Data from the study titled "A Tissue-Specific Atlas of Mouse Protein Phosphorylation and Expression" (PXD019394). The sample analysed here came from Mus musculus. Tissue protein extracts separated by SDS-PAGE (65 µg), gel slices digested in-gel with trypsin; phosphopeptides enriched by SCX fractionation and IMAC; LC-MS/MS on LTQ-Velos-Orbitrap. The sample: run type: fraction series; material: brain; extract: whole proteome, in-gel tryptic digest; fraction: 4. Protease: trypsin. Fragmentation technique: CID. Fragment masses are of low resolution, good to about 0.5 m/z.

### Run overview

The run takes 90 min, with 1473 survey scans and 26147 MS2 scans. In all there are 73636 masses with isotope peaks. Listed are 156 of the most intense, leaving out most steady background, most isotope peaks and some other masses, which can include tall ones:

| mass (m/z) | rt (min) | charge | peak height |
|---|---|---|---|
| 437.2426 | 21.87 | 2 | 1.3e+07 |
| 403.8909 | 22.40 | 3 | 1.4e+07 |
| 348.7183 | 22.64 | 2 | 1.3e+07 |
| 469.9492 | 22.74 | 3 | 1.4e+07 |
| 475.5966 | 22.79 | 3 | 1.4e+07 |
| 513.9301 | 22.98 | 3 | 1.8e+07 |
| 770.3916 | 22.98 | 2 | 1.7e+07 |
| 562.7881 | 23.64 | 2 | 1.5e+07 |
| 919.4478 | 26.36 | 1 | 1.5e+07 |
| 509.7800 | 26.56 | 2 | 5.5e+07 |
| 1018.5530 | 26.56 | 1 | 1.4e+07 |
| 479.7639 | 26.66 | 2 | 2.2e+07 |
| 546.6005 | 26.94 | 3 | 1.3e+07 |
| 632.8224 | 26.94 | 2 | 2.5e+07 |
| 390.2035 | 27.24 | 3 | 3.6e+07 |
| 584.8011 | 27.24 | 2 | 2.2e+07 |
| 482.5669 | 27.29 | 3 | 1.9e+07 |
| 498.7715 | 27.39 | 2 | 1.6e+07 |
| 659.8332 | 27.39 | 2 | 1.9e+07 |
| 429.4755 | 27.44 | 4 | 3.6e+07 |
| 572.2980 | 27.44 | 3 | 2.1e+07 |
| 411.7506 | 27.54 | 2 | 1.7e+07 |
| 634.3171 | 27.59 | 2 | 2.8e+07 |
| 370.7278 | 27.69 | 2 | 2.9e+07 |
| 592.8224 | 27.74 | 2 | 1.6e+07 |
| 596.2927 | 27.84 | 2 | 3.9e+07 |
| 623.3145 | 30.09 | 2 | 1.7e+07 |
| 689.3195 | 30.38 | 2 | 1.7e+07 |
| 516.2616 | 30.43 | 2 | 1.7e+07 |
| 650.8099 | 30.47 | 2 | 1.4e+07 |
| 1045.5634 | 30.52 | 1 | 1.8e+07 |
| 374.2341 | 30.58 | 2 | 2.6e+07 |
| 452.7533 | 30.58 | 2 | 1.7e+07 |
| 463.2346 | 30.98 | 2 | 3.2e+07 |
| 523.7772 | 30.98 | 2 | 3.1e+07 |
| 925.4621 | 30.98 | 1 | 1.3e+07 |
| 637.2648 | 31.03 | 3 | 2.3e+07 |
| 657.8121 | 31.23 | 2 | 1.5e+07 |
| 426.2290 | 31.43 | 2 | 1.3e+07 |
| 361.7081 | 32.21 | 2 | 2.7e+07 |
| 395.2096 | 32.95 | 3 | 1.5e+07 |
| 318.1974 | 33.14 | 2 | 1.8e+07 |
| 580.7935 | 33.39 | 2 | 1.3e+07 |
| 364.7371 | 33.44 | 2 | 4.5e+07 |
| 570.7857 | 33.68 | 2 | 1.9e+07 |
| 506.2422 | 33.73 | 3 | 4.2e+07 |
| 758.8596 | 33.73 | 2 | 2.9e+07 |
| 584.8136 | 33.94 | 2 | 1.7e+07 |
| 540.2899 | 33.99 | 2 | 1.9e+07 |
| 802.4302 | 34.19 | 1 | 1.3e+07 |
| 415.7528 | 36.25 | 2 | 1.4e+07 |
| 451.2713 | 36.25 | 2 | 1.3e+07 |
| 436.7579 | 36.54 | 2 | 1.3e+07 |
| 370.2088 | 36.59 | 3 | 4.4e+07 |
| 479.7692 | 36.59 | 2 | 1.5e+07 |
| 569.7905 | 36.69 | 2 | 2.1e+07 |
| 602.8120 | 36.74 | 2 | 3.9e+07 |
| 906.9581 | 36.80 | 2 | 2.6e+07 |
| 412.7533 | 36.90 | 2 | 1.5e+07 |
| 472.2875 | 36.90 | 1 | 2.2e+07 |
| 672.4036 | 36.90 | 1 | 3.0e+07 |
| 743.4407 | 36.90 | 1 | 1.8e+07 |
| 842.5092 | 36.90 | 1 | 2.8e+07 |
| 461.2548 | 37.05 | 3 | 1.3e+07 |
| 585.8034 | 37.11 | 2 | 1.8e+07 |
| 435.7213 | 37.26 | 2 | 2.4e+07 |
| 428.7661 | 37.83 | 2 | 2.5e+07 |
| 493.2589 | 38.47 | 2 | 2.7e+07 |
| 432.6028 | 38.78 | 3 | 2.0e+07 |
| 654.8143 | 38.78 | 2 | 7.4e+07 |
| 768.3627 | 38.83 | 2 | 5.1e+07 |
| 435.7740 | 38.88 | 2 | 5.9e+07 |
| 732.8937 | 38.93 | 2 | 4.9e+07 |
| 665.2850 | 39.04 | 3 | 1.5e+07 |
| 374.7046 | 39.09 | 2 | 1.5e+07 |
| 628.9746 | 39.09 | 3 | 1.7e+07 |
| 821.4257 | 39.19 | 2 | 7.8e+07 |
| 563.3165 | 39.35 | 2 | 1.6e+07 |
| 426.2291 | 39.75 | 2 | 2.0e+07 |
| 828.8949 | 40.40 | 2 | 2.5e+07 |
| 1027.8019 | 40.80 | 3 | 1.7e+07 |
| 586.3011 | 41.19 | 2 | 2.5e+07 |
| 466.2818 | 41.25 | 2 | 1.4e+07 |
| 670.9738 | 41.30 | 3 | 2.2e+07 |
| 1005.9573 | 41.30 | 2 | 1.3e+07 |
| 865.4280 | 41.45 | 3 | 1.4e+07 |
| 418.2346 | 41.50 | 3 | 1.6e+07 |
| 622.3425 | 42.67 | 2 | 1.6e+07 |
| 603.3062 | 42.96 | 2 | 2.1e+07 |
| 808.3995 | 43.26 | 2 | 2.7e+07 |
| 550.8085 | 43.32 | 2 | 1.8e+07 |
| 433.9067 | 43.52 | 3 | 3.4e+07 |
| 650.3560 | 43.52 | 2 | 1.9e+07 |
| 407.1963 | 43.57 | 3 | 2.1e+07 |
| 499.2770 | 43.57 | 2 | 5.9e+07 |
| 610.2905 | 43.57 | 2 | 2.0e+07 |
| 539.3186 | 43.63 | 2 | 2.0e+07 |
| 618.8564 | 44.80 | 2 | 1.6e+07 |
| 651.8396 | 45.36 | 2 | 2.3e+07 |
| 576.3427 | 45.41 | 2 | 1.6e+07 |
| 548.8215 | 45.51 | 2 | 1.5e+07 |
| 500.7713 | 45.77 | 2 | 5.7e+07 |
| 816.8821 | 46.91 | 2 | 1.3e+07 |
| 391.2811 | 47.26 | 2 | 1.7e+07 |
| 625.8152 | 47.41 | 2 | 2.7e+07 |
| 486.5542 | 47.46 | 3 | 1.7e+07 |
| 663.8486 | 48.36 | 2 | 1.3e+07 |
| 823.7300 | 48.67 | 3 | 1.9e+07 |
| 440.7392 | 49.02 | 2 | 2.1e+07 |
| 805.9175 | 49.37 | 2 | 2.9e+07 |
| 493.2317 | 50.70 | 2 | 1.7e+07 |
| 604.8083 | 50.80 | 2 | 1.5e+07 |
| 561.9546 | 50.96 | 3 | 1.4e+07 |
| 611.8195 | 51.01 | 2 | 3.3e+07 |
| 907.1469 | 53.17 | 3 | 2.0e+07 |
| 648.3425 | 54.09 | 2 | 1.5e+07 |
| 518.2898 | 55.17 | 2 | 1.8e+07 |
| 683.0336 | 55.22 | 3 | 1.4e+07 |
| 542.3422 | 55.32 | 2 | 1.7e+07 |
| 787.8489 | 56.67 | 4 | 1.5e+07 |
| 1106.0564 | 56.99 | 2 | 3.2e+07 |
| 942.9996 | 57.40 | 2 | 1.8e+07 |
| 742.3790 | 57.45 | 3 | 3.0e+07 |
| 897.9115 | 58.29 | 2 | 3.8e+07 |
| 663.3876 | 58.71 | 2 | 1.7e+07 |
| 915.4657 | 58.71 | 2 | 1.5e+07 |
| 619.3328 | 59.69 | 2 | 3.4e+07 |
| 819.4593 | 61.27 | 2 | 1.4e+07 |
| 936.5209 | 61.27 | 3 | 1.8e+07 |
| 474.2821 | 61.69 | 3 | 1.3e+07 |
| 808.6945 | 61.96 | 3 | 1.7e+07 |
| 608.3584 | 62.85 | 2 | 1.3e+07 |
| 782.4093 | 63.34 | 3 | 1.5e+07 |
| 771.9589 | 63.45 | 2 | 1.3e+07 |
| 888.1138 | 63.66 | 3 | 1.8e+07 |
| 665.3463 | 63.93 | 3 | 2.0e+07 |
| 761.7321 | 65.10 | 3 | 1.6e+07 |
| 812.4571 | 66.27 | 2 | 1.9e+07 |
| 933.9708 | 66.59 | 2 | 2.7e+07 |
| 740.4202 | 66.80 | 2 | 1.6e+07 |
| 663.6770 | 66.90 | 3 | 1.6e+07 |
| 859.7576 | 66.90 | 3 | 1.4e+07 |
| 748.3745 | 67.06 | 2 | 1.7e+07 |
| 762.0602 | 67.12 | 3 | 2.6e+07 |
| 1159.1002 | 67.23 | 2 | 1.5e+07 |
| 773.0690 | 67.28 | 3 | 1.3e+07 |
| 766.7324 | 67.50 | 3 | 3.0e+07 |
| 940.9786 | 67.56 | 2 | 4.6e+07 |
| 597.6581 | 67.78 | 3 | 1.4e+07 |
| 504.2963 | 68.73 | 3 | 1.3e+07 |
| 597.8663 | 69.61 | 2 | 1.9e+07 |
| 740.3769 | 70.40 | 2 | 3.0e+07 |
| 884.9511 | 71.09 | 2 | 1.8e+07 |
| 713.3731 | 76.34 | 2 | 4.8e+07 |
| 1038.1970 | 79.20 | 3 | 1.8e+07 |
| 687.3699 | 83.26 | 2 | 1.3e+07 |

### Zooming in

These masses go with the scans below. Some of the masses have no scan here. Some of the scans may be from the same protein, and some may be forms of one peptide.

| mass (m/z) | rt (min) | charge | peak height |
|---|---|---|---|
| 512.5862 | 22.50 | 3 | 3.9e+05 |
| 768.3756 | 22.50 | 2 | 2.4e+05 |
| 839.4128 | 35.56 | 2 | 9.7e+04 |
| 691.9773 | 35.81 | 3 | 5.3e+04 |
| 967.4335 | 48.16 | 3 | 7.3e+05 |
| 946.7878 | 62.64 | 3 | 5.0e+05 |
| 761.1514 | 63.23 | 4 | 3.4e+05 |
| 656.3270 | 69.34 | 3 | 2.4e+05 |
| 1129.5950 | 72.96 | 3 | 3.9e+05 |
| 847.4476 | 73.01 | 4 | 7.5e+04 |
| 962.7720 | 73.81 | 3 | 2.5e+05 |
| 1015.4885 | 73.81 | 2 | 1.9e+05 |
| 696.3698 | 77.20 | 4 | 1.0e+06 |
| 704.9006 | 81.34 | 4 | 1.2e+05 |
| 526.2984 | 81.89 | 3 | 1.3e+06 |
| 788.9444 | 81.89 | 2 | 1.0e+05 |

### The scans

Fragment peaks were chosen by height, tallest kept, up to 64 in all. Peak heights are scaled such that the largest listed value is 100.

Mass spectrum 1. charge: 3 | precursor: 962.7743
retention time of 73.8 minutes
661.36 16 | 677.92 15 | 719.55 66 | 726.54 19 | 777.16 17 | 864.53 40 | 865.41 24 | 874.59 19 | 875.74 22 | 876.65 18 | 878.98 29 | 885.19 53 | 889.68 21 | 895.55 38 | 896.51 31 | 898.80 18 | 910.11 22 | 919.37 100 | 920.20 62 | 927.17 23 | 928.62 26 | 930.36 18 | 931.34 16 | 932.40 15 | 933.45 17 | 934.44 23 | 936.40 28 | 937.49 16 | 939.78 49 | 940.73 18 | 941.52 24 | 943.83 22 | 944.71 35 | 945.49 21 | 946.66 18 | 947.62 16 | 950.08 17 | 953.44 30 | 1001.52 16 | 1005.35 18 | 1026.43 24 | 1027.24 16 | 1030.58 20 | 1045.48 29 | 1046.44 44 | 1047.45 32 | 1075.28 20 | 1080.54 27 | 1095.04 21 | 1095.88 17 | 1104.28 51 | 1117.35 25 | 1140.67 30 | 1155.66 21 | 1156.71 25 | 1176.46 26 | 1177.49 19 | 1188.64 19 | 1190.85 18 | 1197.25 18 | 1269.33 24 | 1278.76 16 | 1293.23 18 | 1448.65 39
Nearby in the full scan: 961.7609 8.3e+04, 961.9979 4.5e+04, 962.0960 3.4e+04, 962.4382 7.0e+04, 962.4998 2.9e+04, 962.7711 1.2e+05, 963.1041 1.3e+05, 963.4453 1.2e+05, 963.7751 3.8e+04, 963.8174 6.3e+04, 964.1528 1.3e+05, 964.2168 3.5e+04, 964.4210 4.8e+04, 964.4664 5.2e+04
Possible sequences: {"ETVYWFQYESDPSLNSNVYDVAMK selected as M+1": "90%"}
Interpreted peaks: 726.54: y(6), 939.78: y(8), 1026.43: y(9), 1140.67: y(10), 719.55: y(13)++, 777.16: y(14)++, 885.19: y(16)++, 1030.58: y(18)++, 1104.28: y(19)++, 1197.25: y(20)++, 1278.76: y(21)++, 1117.35: b(8), 1448.65: b(11), 930.36: b(15)++, 1080.54: b(18)++, 1269.33: b(21)++, 661.36: b(5)-H2O, 936.40: b(7)-H2O, 864.53: b(14)-H2O++, 937.49: b(7)-H2O isotope, 940.73: y(8) isotope, 1027.24: y(9) isotope

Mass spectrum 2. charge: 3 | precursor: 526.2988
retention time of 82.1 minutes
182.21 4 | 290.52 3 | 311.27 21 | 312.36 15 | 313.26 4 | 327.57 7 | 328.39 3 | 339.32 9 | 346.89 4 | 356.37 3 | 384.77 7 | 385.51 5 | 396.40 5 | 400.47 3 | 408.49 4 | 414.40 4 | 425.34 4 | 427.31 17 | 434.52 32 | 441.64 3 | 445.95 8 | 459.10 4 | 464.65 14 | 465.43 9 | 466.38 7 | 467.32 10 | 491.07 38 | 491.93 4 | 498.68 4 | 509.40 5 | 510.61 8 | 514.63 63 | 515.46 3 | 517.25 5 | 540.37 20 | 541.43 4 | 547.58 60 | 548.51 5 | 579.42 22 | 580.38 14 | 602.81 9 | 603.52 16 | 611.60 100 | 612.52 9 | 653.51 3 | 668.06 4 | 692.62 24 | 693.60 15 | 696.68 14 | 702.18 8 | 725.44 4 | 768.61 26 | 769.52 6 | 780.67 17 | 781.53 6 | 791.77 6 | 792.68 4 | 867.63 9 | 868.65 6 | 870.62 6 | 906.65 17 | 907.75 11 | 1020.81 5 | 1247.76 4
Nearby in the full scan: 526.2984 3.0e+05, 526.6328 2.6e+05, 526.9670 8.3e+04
Possible sequences: {"QGGIQLLVDLLDHR": "99%"}
Interpreted peaks: 312.36: y(2), 427.31: y(3), 540.37: y(4), 653.51: y(5), 768.61: y(6), 867.63: y(7), 434.52: y(7)++, 491.07: y(8)++, 547.58: y(9)++, 611.60: y(10)++, 668.06: y(11)++, 445.95: y(11)+++, 696.68: y(12)++, 356.37: b(4), 702.18: b(13)++, 425.34: y(7)-H2O++, 339.32: b(4)-NH3, 467.32: b(5)-NH3, 579.42: b(6)-H2O, 692.62: b(7)-H2O, 346.89: b(7)-H2O++, 396.40: b(8)-H2O++, 906.65: b(9)-H2O, 510.61: b(10)-H2O++, 541.43: y(4) isotope, 769.52: y(6) isotope, 868.65: y(7) isotope, 907.75: b(9)-H2O isotope

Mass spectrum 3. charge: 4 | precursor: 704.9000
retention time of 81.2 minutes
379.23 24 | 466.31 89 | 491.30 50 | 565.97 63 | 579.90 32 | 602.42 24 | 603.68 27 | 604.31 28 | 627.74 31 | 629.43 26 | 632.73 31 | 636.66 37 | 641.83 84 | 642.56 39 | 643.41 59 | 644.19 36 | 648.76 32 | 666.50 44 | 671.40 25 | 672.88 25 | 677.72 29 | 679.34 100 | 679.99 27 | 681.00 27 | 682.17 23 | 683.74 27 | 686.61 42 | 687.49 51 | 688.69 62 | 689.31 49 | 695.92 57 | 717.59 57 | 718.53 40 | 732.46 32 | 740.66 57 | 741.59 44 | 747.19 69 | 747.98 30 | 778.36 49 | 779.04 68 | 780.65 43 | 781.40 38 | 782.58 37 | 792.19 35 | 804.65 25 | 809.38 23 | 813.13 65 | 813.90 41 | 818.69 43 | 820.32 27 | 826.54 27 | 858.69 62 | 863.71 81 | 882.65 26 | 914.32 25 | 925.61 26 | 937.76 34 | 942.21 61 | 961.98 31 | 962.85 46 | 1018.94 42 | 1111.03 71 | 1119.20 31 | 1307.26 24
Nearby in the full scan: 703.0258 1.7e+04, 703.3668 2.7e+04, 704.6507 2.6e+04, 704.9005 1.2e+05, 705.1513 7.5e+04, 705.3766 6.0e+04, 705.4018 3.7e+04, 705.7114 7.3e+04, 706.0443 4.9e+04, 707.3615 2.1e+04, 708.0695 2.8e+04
Possible sequences: {"NIHIFGLANVLHRPIILLDSLSGM[+15.9949]R selected as M+1": "45%", "N[+0.9840]IHIFGLANVLHRPIILLDSLSGM[+15.9949]R": "25%", "NIHIFGLAN[+0.9840]VLHRPIILLDSLSGM[+15.9949]R": "15%"}
Interpreted peaks for the leading candidate: 379.23: y(3), 466.31: y(4), 781.40: y(7), 579.90: y(15)+++, 863.71: y(23)+++, 792.19: b(14)++, 961.98: b(17)++, 679.34: b(18)+++, 717.59: b(19)+++, 1119.20: b(20)++

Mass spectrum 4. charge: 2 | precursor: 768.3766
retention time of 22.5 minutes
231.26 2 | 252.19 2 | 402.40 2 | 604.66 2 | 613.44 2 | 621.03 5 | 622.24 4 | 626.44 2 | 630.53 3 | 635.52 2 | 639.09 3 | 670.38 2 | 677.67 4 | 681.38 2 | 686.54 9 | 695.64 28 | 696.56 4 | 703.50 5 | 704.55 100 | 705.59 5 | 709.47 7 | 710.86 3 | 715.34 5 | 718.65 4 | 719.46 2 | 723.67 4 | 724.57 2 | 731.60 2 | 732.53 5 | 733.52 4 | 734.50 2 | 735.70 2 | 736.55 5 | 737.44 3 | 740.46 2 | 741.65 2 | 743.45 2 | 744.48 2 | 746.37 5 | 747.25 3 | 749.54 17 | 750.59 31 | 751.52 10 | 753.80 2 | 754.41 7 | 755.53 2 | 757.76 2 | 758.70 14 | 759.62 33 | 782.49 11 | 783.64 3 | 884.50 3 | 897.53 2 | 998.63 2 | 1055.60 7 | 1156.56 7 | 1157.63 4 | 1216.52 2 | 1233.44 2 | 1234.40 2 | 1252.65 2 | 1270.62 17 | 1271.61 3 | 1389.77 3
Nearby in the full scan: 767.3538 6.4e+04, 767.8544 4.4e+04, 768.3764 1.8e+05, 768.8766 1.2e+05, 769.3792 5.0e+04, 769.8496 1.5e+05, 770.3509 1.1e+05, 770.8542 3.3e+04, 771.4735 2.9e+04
Possible sequences: {"KHNTGTDFSNSSIK": "99%"}
Interpreted peaks: 635.52: y(6), 782.49: y(7), 897.53: y(8), 1055.60: y(10), 1156.56: y(11), 1270.62: y(12), 704.55: y(13)++, 754.41: b(7), 1252.65: y(12)-H2O, 884.50: b(8)-NH3, 686.54: b(13)-H2O++, 695.64: b(13)++ or y(13)-H2O++, 759.62: parent-H2O++, 755.53: b(7) isotope, 783.64: y(7) isotope, 1157.63: y(11) isotope, 1271.61: y(12) isotope

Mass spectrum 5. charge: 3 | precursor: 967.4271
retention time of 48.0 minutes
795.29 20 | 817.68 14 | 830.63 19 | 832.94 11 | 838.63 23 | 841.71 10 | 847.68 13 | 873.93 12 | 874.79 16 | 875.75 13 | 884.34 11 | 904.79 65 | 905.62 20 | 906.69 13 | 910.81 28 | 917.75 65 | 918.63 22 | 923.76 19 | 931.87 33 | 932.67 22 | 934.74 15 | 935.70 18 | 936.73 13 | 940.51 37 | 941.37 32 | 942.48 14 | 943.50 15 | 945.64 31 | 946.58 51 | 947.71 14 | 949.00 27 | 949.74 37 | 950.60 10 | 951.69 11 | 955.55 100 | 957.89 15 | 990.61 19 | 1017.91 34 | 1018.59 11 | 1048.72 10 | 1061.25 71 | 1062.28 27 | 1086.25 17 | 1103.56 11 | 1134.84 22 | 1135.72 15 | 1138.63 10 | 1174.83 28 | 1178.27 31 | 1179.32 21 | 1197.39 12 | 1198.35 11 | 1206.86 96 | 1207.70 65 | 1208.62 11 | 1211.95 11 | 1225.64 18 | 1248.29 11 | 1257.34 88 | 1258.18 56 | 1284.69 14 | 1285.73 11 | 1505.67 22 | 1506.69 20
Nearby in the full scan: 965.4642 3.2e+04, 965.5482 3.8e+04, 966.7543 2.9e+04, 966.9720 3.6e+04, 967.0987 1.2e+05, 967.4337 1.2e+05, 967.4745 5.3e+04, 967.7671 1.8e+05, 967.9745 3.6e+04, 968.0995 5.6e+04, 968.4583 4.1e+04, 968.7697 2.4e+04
Possible sequences: {"LGSETGSM[+15.9949]SSISSAGEQ[+0.9840]FHWQTQDGQK": "35%", "LGSETGSM[+15.9949]SSISSAGEQFHWQTQDGQ[+0.9840]K": "20%", "LGSETGSM[+15.9949]SSISSAGEQFHWQ[+0.9840]TQDGQK": "15%", "LGSETGSM[+15.9949]SSISSAGEQFHWQTQ[+0.9840]DGQK": "15%"}
These differ only in where the modification sits.
Interpreted peaks for the leading candidate: 990.61: y(8), 795.29: y(13)++, 917.75: y(16)++, 1017.91: y(18)++, 1061.25: y(19)++, 1178.27: y(21)++, 1206.86: y(22)++, 1257.34: y(23)++

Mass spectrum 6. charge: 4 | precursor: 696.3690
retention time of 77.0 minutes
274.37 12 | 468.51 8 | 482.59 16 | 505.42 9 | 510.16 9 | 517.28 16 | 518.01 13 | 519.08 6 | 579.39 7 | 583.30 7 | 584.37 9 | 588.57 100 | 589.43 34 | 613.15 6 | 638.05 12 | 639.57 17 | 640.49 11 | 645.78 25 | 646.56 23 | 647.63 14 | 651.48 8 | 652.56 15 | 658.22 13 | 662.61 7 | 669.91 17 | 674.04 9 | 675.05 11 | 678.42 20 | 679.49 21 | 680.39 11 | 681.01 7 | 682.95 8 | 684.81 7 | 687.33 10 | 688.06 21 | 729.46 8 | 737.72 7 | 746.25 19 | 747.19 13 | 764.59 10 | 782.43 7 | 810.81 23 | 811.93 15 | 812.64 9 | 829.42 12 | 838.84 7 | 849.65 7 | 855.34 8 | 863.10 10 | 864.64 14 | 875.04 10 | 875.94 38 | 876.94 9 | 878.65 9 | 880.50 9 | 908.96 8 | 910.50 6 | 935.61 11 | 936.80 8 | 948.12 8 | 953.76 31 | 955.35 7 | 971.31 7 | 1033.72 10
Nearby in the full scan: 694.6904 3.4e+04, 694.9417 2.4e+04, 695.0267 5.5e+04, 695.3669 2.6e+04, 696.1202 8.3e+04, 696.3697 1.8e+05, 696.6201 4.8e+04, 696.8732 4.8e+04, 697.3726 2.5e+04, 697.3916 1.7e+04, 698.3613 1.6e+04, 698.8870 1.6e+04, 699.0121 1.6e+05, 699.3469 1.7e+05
Possible sequences: {"HEQQQLLGVEEVTDPDVVLHNLLR selected as M+1": "70%"}
Interpreted peaks: 652.56: y(5), 864.64: y(7), 482.59: y(8)++, 588.57: y(10)++, 810.81: y(14)++, 875.04: y(15)++, 651.48: b(5), 1033.72: b(9), 517.28: b(9)++

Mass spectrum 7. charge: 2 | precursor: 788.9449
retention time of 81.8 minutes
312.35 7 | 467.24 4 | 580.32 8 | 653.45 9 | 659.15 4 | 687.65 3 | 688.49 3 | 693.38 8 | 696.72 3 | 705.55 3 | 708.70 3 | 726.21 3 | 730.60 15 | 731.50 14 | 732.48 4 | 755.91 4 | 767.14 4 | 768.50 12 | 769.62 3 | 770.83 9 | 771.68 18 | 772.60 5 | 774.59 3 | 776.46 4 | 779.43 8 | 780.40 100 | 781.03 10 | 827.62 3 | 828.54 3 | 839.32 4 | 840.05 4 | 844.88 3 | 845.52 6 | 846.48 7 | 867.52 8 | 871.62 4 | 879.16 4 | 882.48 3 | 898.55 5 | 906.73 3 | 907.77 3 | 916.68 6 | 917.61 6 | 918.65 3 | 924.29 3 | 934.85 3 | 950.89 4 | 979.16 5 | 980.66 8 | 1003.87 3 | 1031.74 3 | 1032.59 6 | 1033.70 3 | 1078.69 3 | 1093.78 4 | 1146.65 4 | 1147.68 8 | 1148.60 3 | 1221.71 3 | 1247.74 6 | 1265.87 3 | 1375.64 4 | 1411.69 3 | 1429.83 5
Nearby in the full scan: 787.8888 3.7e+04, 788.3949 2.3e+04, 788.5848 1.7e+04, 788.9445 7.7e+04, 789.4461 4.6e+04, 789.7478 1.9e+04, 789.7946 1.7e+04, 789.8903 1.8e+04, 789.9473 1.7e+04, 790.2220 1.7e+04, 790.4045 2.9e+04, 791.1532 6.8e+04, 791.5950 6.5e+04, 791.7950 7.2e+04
Same neutral mass as scan 2, in a different charge state and at about the same time. The peaks in common include scan 2's y(2), y(5), y(6) and y(7).
Possible sequences: {"QGGIQLLVDLLDHR": "99%"}
Interpreted peaks: 312.35: y(2), 653.45: y(5), 768.50: y(6), 867.52: y(7), 980.66: y(8), 1093.78: y(9), 1221.71: y(10), 1265.87: b(12), 467.24: b(5)-NH3, 580.32: b(6)-NH3, 693.38: b(7)-NH3, 1247.74: b(12)-H2O, 780.40: parent-H2O++, 769.62: y(6) isotope

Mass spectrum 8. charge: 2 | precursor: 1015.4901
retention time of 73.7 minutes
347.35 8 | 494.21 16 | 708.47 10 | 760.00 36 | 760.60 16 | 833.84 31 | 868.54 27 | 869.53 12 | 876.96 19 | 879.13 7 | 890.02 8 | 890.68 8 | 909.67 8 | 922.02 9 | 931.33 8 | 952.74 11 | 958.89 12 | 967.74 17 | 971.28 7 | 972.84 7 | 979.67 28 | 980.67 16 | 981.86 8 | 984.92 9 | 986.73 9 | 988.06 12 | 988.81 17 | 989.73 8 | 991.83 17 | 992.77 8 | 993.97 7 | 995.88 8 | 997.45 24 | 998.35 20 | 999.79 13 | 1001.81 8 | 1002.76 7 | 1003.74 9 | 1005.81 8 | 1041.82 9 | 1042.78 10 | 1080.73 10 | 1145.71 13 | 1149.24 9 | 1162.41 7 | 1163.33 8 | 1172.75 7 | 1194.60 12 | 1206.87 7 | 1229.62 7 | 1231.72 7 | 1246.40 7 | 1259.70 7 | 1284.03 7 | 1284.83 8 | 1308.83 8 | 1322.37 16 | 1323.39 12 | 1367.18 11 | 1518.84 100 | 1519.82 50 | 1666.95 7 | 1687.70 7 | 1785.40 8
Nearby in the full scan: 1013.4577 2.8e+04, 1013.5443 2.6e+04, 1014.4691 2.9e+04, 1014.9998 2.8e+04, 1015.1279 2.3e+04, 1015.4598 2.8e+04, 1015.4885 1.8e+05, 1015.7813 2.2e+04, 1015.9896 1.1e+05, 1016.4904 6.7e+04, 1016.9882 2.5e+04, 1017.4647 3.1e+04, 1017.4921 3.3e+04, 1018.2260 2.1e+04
Possible sequences: {"NYSFPLNNLVC[+57.0215]SYDPVK": "99%"}
Interpreted peaks: 708.47: y(6), 868.54: y(7), 967.74: y(8), 1080.73: y(9), 1194.60: y(10), 1308.83: y(11), 1518.84: y(13), 760.00: y(13)++, 833.84: y(14)++, 876.96: y(15)++, 958.89: y(16)++, 1162.41: b(10), 1687.70: b(14), 347.35: b(3)-H2O, 494.21: b(4)-H2O, 1145.71: b(10)-NH3, 869.53: y(7) isotope, 1519.82: y(13) isotope

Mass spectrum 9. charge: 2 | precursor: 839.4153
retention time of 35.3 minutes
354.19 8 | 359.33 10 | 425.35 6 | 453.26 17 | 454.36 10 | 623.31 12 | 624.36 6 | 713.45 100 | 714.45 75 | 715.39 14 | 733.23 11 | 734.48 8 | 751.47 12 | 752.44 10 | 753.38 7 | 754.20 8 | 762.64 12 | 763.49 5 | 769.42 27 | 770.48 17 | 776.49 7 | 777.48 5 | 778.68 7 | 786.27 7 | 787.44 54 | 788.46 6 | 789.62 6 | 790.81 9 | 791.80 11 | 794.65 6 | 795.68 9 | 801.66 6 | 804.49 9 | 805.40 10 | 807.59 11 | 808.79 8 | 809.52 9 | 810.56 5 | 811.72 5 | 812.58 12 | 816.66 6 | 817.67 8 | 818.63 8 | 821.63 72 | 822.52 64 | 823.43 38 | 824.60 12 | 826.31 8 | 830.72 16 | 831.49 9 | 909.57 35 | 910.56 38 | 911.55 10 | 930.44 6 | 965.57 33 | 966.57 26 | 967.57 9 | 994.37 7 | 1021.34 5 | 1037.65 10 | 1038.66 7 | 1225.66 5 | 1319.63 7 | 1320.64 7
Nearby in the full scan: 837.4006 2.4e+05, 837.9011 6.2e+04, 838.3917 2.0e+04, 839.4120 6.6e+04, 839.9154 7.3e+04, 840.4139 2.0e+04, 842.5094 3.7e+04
Possible sequences: {"[-17.0265]-QNQVSTQPVPQEPSR": "99%"}
Interpreted peaks: 359.33: y(3), 713.45: y(6), 812.58: y(7), 909.57: y(8), 1037.65: y(9), 1225.66: y(11), 354.19: b(3), 453.26: b(4), 769.42: b(7), 965.57: b(9), 1319.63: b(12), 794.65: y(7)-H2O, 623.31: b(6)-H2O, 751.47: b(7)-H2O, 425.35: a(4), 830.72: parent-H2O++, 770.48: b(7) isotope, 966.57: b(9) isotope, 1038.66: y(9) isotope

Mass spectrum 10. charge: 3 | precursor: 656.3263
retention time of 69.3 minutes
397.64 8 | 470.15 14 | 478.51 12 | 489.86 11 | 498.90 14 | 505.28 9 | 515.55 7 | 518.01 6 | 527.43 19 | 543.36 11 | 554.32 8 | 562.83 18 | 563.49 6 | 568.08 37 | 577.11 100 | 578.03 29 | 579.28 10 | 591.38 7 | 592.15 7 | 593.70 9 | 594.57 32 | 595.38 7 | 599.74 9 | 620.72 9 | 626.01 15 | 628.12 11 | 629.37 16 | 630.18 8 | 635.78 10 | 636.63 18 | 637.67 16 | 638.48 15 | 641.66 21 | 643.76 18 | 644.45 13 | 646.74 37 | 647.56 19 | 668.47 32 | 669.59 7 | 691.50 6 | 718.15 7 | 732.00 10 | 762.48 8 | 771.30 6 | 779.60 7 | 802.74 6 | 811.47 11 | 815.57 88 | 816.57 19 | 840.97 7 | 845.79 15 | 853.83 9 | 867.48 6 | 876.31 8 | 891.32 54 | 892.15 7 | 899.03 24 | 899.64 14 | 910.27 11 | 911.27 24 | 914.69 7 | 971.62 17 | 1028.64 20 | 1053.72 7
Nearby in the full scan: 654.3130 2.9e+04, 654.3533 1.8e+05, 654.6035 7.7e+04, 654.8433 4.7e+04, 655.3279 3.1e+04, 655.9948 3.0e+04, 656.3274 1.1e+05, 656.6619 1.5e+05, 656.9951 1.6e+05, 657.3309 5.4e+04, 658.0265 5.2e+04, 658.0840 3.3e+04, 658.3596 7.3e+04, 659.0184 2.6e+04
Possible sequences: {"GLPHMFQQGGVFYNIMK": "99%"}
Interpreted peaks: 505.28: y(4), 668.47: y(5), 815.57: y(6), 914.69: y(7), 971.62: y(8), 1028.64: y(9), 579.28: y(10)++, 899.03: y(15)++, 811.47: b(7), 498.90: b(9)++, 1053.72: b(10), 527.43: b(10)++, 577.11: b(11)++, 732.00: b(13)++, 845.79: b(15)++, 911.27: b(16)++, 669.59: y(5) isotope, 816.57: y(6) isotope

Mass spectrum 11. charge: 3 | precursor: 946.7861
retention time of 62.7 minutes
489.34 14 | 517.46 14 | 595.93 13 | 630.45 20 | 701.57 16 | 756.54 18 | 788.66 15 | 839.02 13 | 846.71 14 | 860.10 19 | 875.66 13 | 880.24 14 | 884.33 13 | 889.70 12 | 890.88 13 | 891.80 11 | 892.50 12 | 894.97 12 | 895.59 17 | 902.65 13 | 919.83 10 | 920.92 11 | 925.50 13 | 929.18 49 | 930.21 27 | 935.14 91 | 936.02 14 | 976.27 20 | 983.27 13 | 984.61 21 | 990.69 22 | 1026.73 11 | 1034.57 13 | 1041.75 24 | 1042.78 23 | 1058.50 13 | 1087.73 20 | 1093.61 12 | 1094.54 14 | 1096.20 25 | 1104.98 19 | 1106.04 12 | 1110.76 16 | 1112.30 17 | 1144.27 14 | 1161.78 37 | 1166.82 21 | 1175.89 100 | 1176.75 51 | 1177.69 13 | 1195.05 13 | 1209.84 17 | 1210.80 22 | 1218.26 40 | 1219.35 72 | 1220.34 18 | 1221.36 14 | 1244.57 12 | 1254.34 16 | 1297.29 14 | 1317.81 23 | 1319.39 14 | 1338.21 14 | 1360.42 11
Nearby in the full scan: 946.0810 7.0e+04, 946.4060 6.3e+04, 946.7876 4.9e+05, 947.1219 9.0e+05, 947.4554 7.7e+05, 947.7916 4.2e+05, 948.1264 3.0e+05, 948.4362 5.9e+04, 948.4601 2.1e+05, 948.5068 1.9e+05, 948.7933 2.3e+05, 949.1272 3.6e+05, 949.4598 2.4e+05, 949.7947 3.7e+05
Possible sequences: {"NSSLSPGLNTSN[+0.9840]GDGSETETTSAILASVK": "70%", "NSSLSPGLN[+0.9840]TSNGDGSETETTSAILASVK": "5%"}
These differ only in where the modification sits.
Interpreted peaks for the leading candidate: 517.46: y(5), 630.45: y(6), 701.57: y(7), 788.66: y(8), 889.70: y(9), 990.69: y(10), 1175.89: y(24)++, 1219.35: y(25)++, 1319.39: y(27)++, 489.34: b(5), 756.54: b(8), 1058.50: b(11), 1104.98: b(23)++, 1161.78: b(24)++, 1218.26: b(25)++, 1297.29: b(27)++, 1096.20: b(23)-H2O++

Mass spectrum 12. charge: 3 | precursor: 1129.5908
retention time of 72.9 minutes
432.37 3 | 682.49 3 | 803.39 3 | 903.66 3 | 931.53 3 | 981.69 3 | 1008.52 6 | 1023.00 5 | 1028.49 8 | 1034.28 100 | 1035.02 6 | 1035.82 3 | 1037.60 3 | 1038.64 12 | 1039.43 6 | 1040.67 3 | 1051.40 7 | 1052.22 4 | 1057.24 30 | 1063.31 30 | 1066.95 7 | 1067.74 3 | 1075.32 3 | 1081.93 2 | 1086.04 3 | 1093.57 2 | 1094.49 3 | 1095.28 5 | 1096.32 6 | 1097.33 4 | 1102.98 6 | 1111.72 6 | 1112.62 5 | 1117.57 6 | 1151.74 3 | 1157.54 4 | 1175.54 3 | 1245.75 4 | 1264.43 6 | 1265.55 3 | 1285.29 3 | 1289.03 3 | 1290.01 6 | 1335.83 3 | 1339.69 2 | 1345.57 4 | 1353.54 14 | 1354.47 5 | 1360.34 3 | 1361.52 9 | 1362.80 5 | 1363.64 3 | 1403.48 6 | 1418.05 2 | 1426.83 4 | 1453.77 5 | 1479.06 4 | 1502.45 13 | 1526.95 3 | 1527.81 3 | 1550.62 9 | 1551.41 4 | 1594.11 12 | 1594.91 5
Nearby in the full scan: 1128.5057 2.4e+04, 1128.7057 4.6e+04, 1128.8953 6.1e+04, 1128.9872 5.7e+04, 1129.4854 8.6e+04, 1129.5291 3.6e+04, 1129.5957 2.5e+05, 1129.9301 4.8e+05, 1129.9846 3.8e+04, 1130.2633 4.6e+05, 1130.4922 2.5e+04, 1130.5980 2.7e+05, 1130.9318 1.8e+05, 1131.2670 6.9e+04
Possible sequences: {"VTSPPTVQSTISSSPIHQLSSTIGTYATLSPTK": "99%"}
Interpreted peaks: 432.37: y(4), 1038.64: y(10), 1151.74: y(11), 1339.69: y(13), 1426.83: y(14), 1095.28: y(21)++, 1353.54: y(26)++, 1550.62: y(30)++, 1034.28: y(30)+++, 1594.11: y(31)++, 1063.31: y(31)+++, 682.49: b(7), 1111.72: b(11), 1335.83: b(26)++, 1093.57: b(11)-H2O, 1057.24: y(31)-H2O+++ or y(31)-NH3+++, 1112.62: b(11) isotope

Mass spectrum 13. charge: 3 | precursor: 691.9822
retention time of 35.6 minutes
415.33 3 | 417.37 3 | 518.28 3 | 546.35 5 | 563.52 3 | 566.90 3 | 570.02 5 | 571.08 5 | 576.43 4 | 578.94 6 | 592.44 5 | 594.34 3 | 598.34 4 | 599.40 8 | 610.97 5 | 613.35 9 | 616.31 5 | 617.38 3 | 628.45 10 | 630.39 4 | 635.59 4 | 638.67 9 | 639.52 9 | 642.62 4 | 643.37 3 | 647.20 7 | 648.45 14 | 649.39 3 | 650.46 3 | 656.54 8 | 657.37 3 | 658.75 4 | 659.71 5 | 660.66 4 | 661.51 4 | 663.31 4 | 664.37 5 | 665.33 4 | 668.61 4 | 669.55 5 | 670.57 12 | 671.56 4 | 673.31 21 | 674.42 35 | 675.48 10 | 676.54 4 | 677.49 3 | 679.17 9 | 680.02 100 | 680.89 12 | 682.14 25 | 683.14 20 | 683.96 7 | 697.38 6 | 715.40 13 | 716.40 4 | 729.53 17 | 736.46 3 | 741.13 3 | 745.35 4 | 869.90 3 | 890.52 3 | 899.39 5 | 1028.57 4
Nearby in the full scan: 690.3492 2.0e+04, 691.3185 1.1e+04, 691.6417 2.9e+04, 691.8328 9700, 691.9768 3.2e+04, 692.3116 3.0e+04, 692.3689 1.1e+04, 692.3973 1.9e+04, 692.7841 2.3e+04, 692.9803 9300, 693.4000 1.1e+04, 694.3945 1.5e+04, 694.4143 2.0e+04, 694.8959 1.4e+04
Possible sequences: {"AADGTTVVPPEEEEEEEGGK selected as M+1": "60%"}
Interpreted peaks: 648.45: y(6), 680.02: y(12)++, 729.53: y(13)++, 616.31: b(7), 715.40: b(8), 649.39: y(6) isotope, 716.40: b(8) isotope

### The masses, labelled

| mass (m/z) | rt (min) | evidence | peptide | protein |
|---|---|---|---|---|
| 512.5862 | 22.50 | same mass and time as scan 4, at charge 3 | KHNTGTDFSNSSIK | Vcpip1 |
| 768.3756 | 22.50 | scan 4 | KHNTGTDFSNSSIK | Vcpip1 |
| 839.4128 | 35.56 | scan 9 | [-17.0265]-QNQVSTQPVPQEPSR | Ctnnd2 |
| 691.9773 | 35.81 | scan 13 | AADGTTVVPPEEEEEEEGGK selected as M+1 (uncertain) | Farp1, if the peptide is right |
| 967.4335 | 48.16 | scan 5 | LGSETGSM[+15.9949]SSISSAGEQ[+0.9840]FHWQTQDGQK (site uncertain) | Ctnnd2 |
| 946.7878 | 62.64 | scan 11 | NSSLSPGLNTSN[+0.9840]GDGSETETTSAILASVK (uncertain) | Ctnnd2, if the peptide is right |
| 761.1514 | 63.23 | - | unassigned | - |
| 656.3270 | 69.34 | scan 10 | GLPHMFQQGGVFYNIMK | Vcpip1 |
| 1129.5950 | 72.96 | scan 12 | VTSPPTVQSTISSSPIHQLSSTIGTYATLSPTK | Ctnnd2 |
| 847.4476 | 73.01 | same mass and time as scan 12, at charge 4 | VTSPPTVQSTISSSPIHQLSSTIGTYATLSPTK | Ctnnd2 |
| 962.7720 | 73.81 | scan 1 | ETVYWFQYESDPSLNSNVYDVAMK selected as M+1 | Vcpip1 |
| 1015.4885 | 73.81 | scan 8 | NYSFPLNNLVC[+57.0215]SYDPVK | Vcpip1 |
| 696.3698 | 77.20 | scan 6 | HEQQQLLGVEEVTDPDVVLHNLLR selected as M+1 (uncertain) | Vcpip1, if the peptide is right |
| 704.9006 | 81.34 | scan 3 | NIHIFGLANVLHRPIILLDSLSGM[+15.9949]R selected as M+1 (modification uncertain) | Vcpip1 |
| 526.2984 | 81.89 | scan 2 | QGGIQLLVDLLDHR | Ctnnd2 |
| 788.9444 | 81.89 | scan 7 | QGGIQLLVDLLDHR | Ctnnd2 |

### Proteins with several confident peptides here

- Scans 1, 3, 4, 8 and 10: 5 peptides of Deubiquitinating protein VCPIP1 (Vcpip1, Q8CDG3). These scans cover residues 288-312, 506-522, 604-627, 912-928 and 1052-1065 of its 1220 residues. Scan 6 may belong here too.
- Scans 2, 5, 7, 9 and 12: 4 peptides of Catenin delta-2 (Ctnnd2, O35927). These scans cover residues 85-111, 328-360, 588-601 and 1159-1173 of its 1247 residues. Scan 11 may belong here too.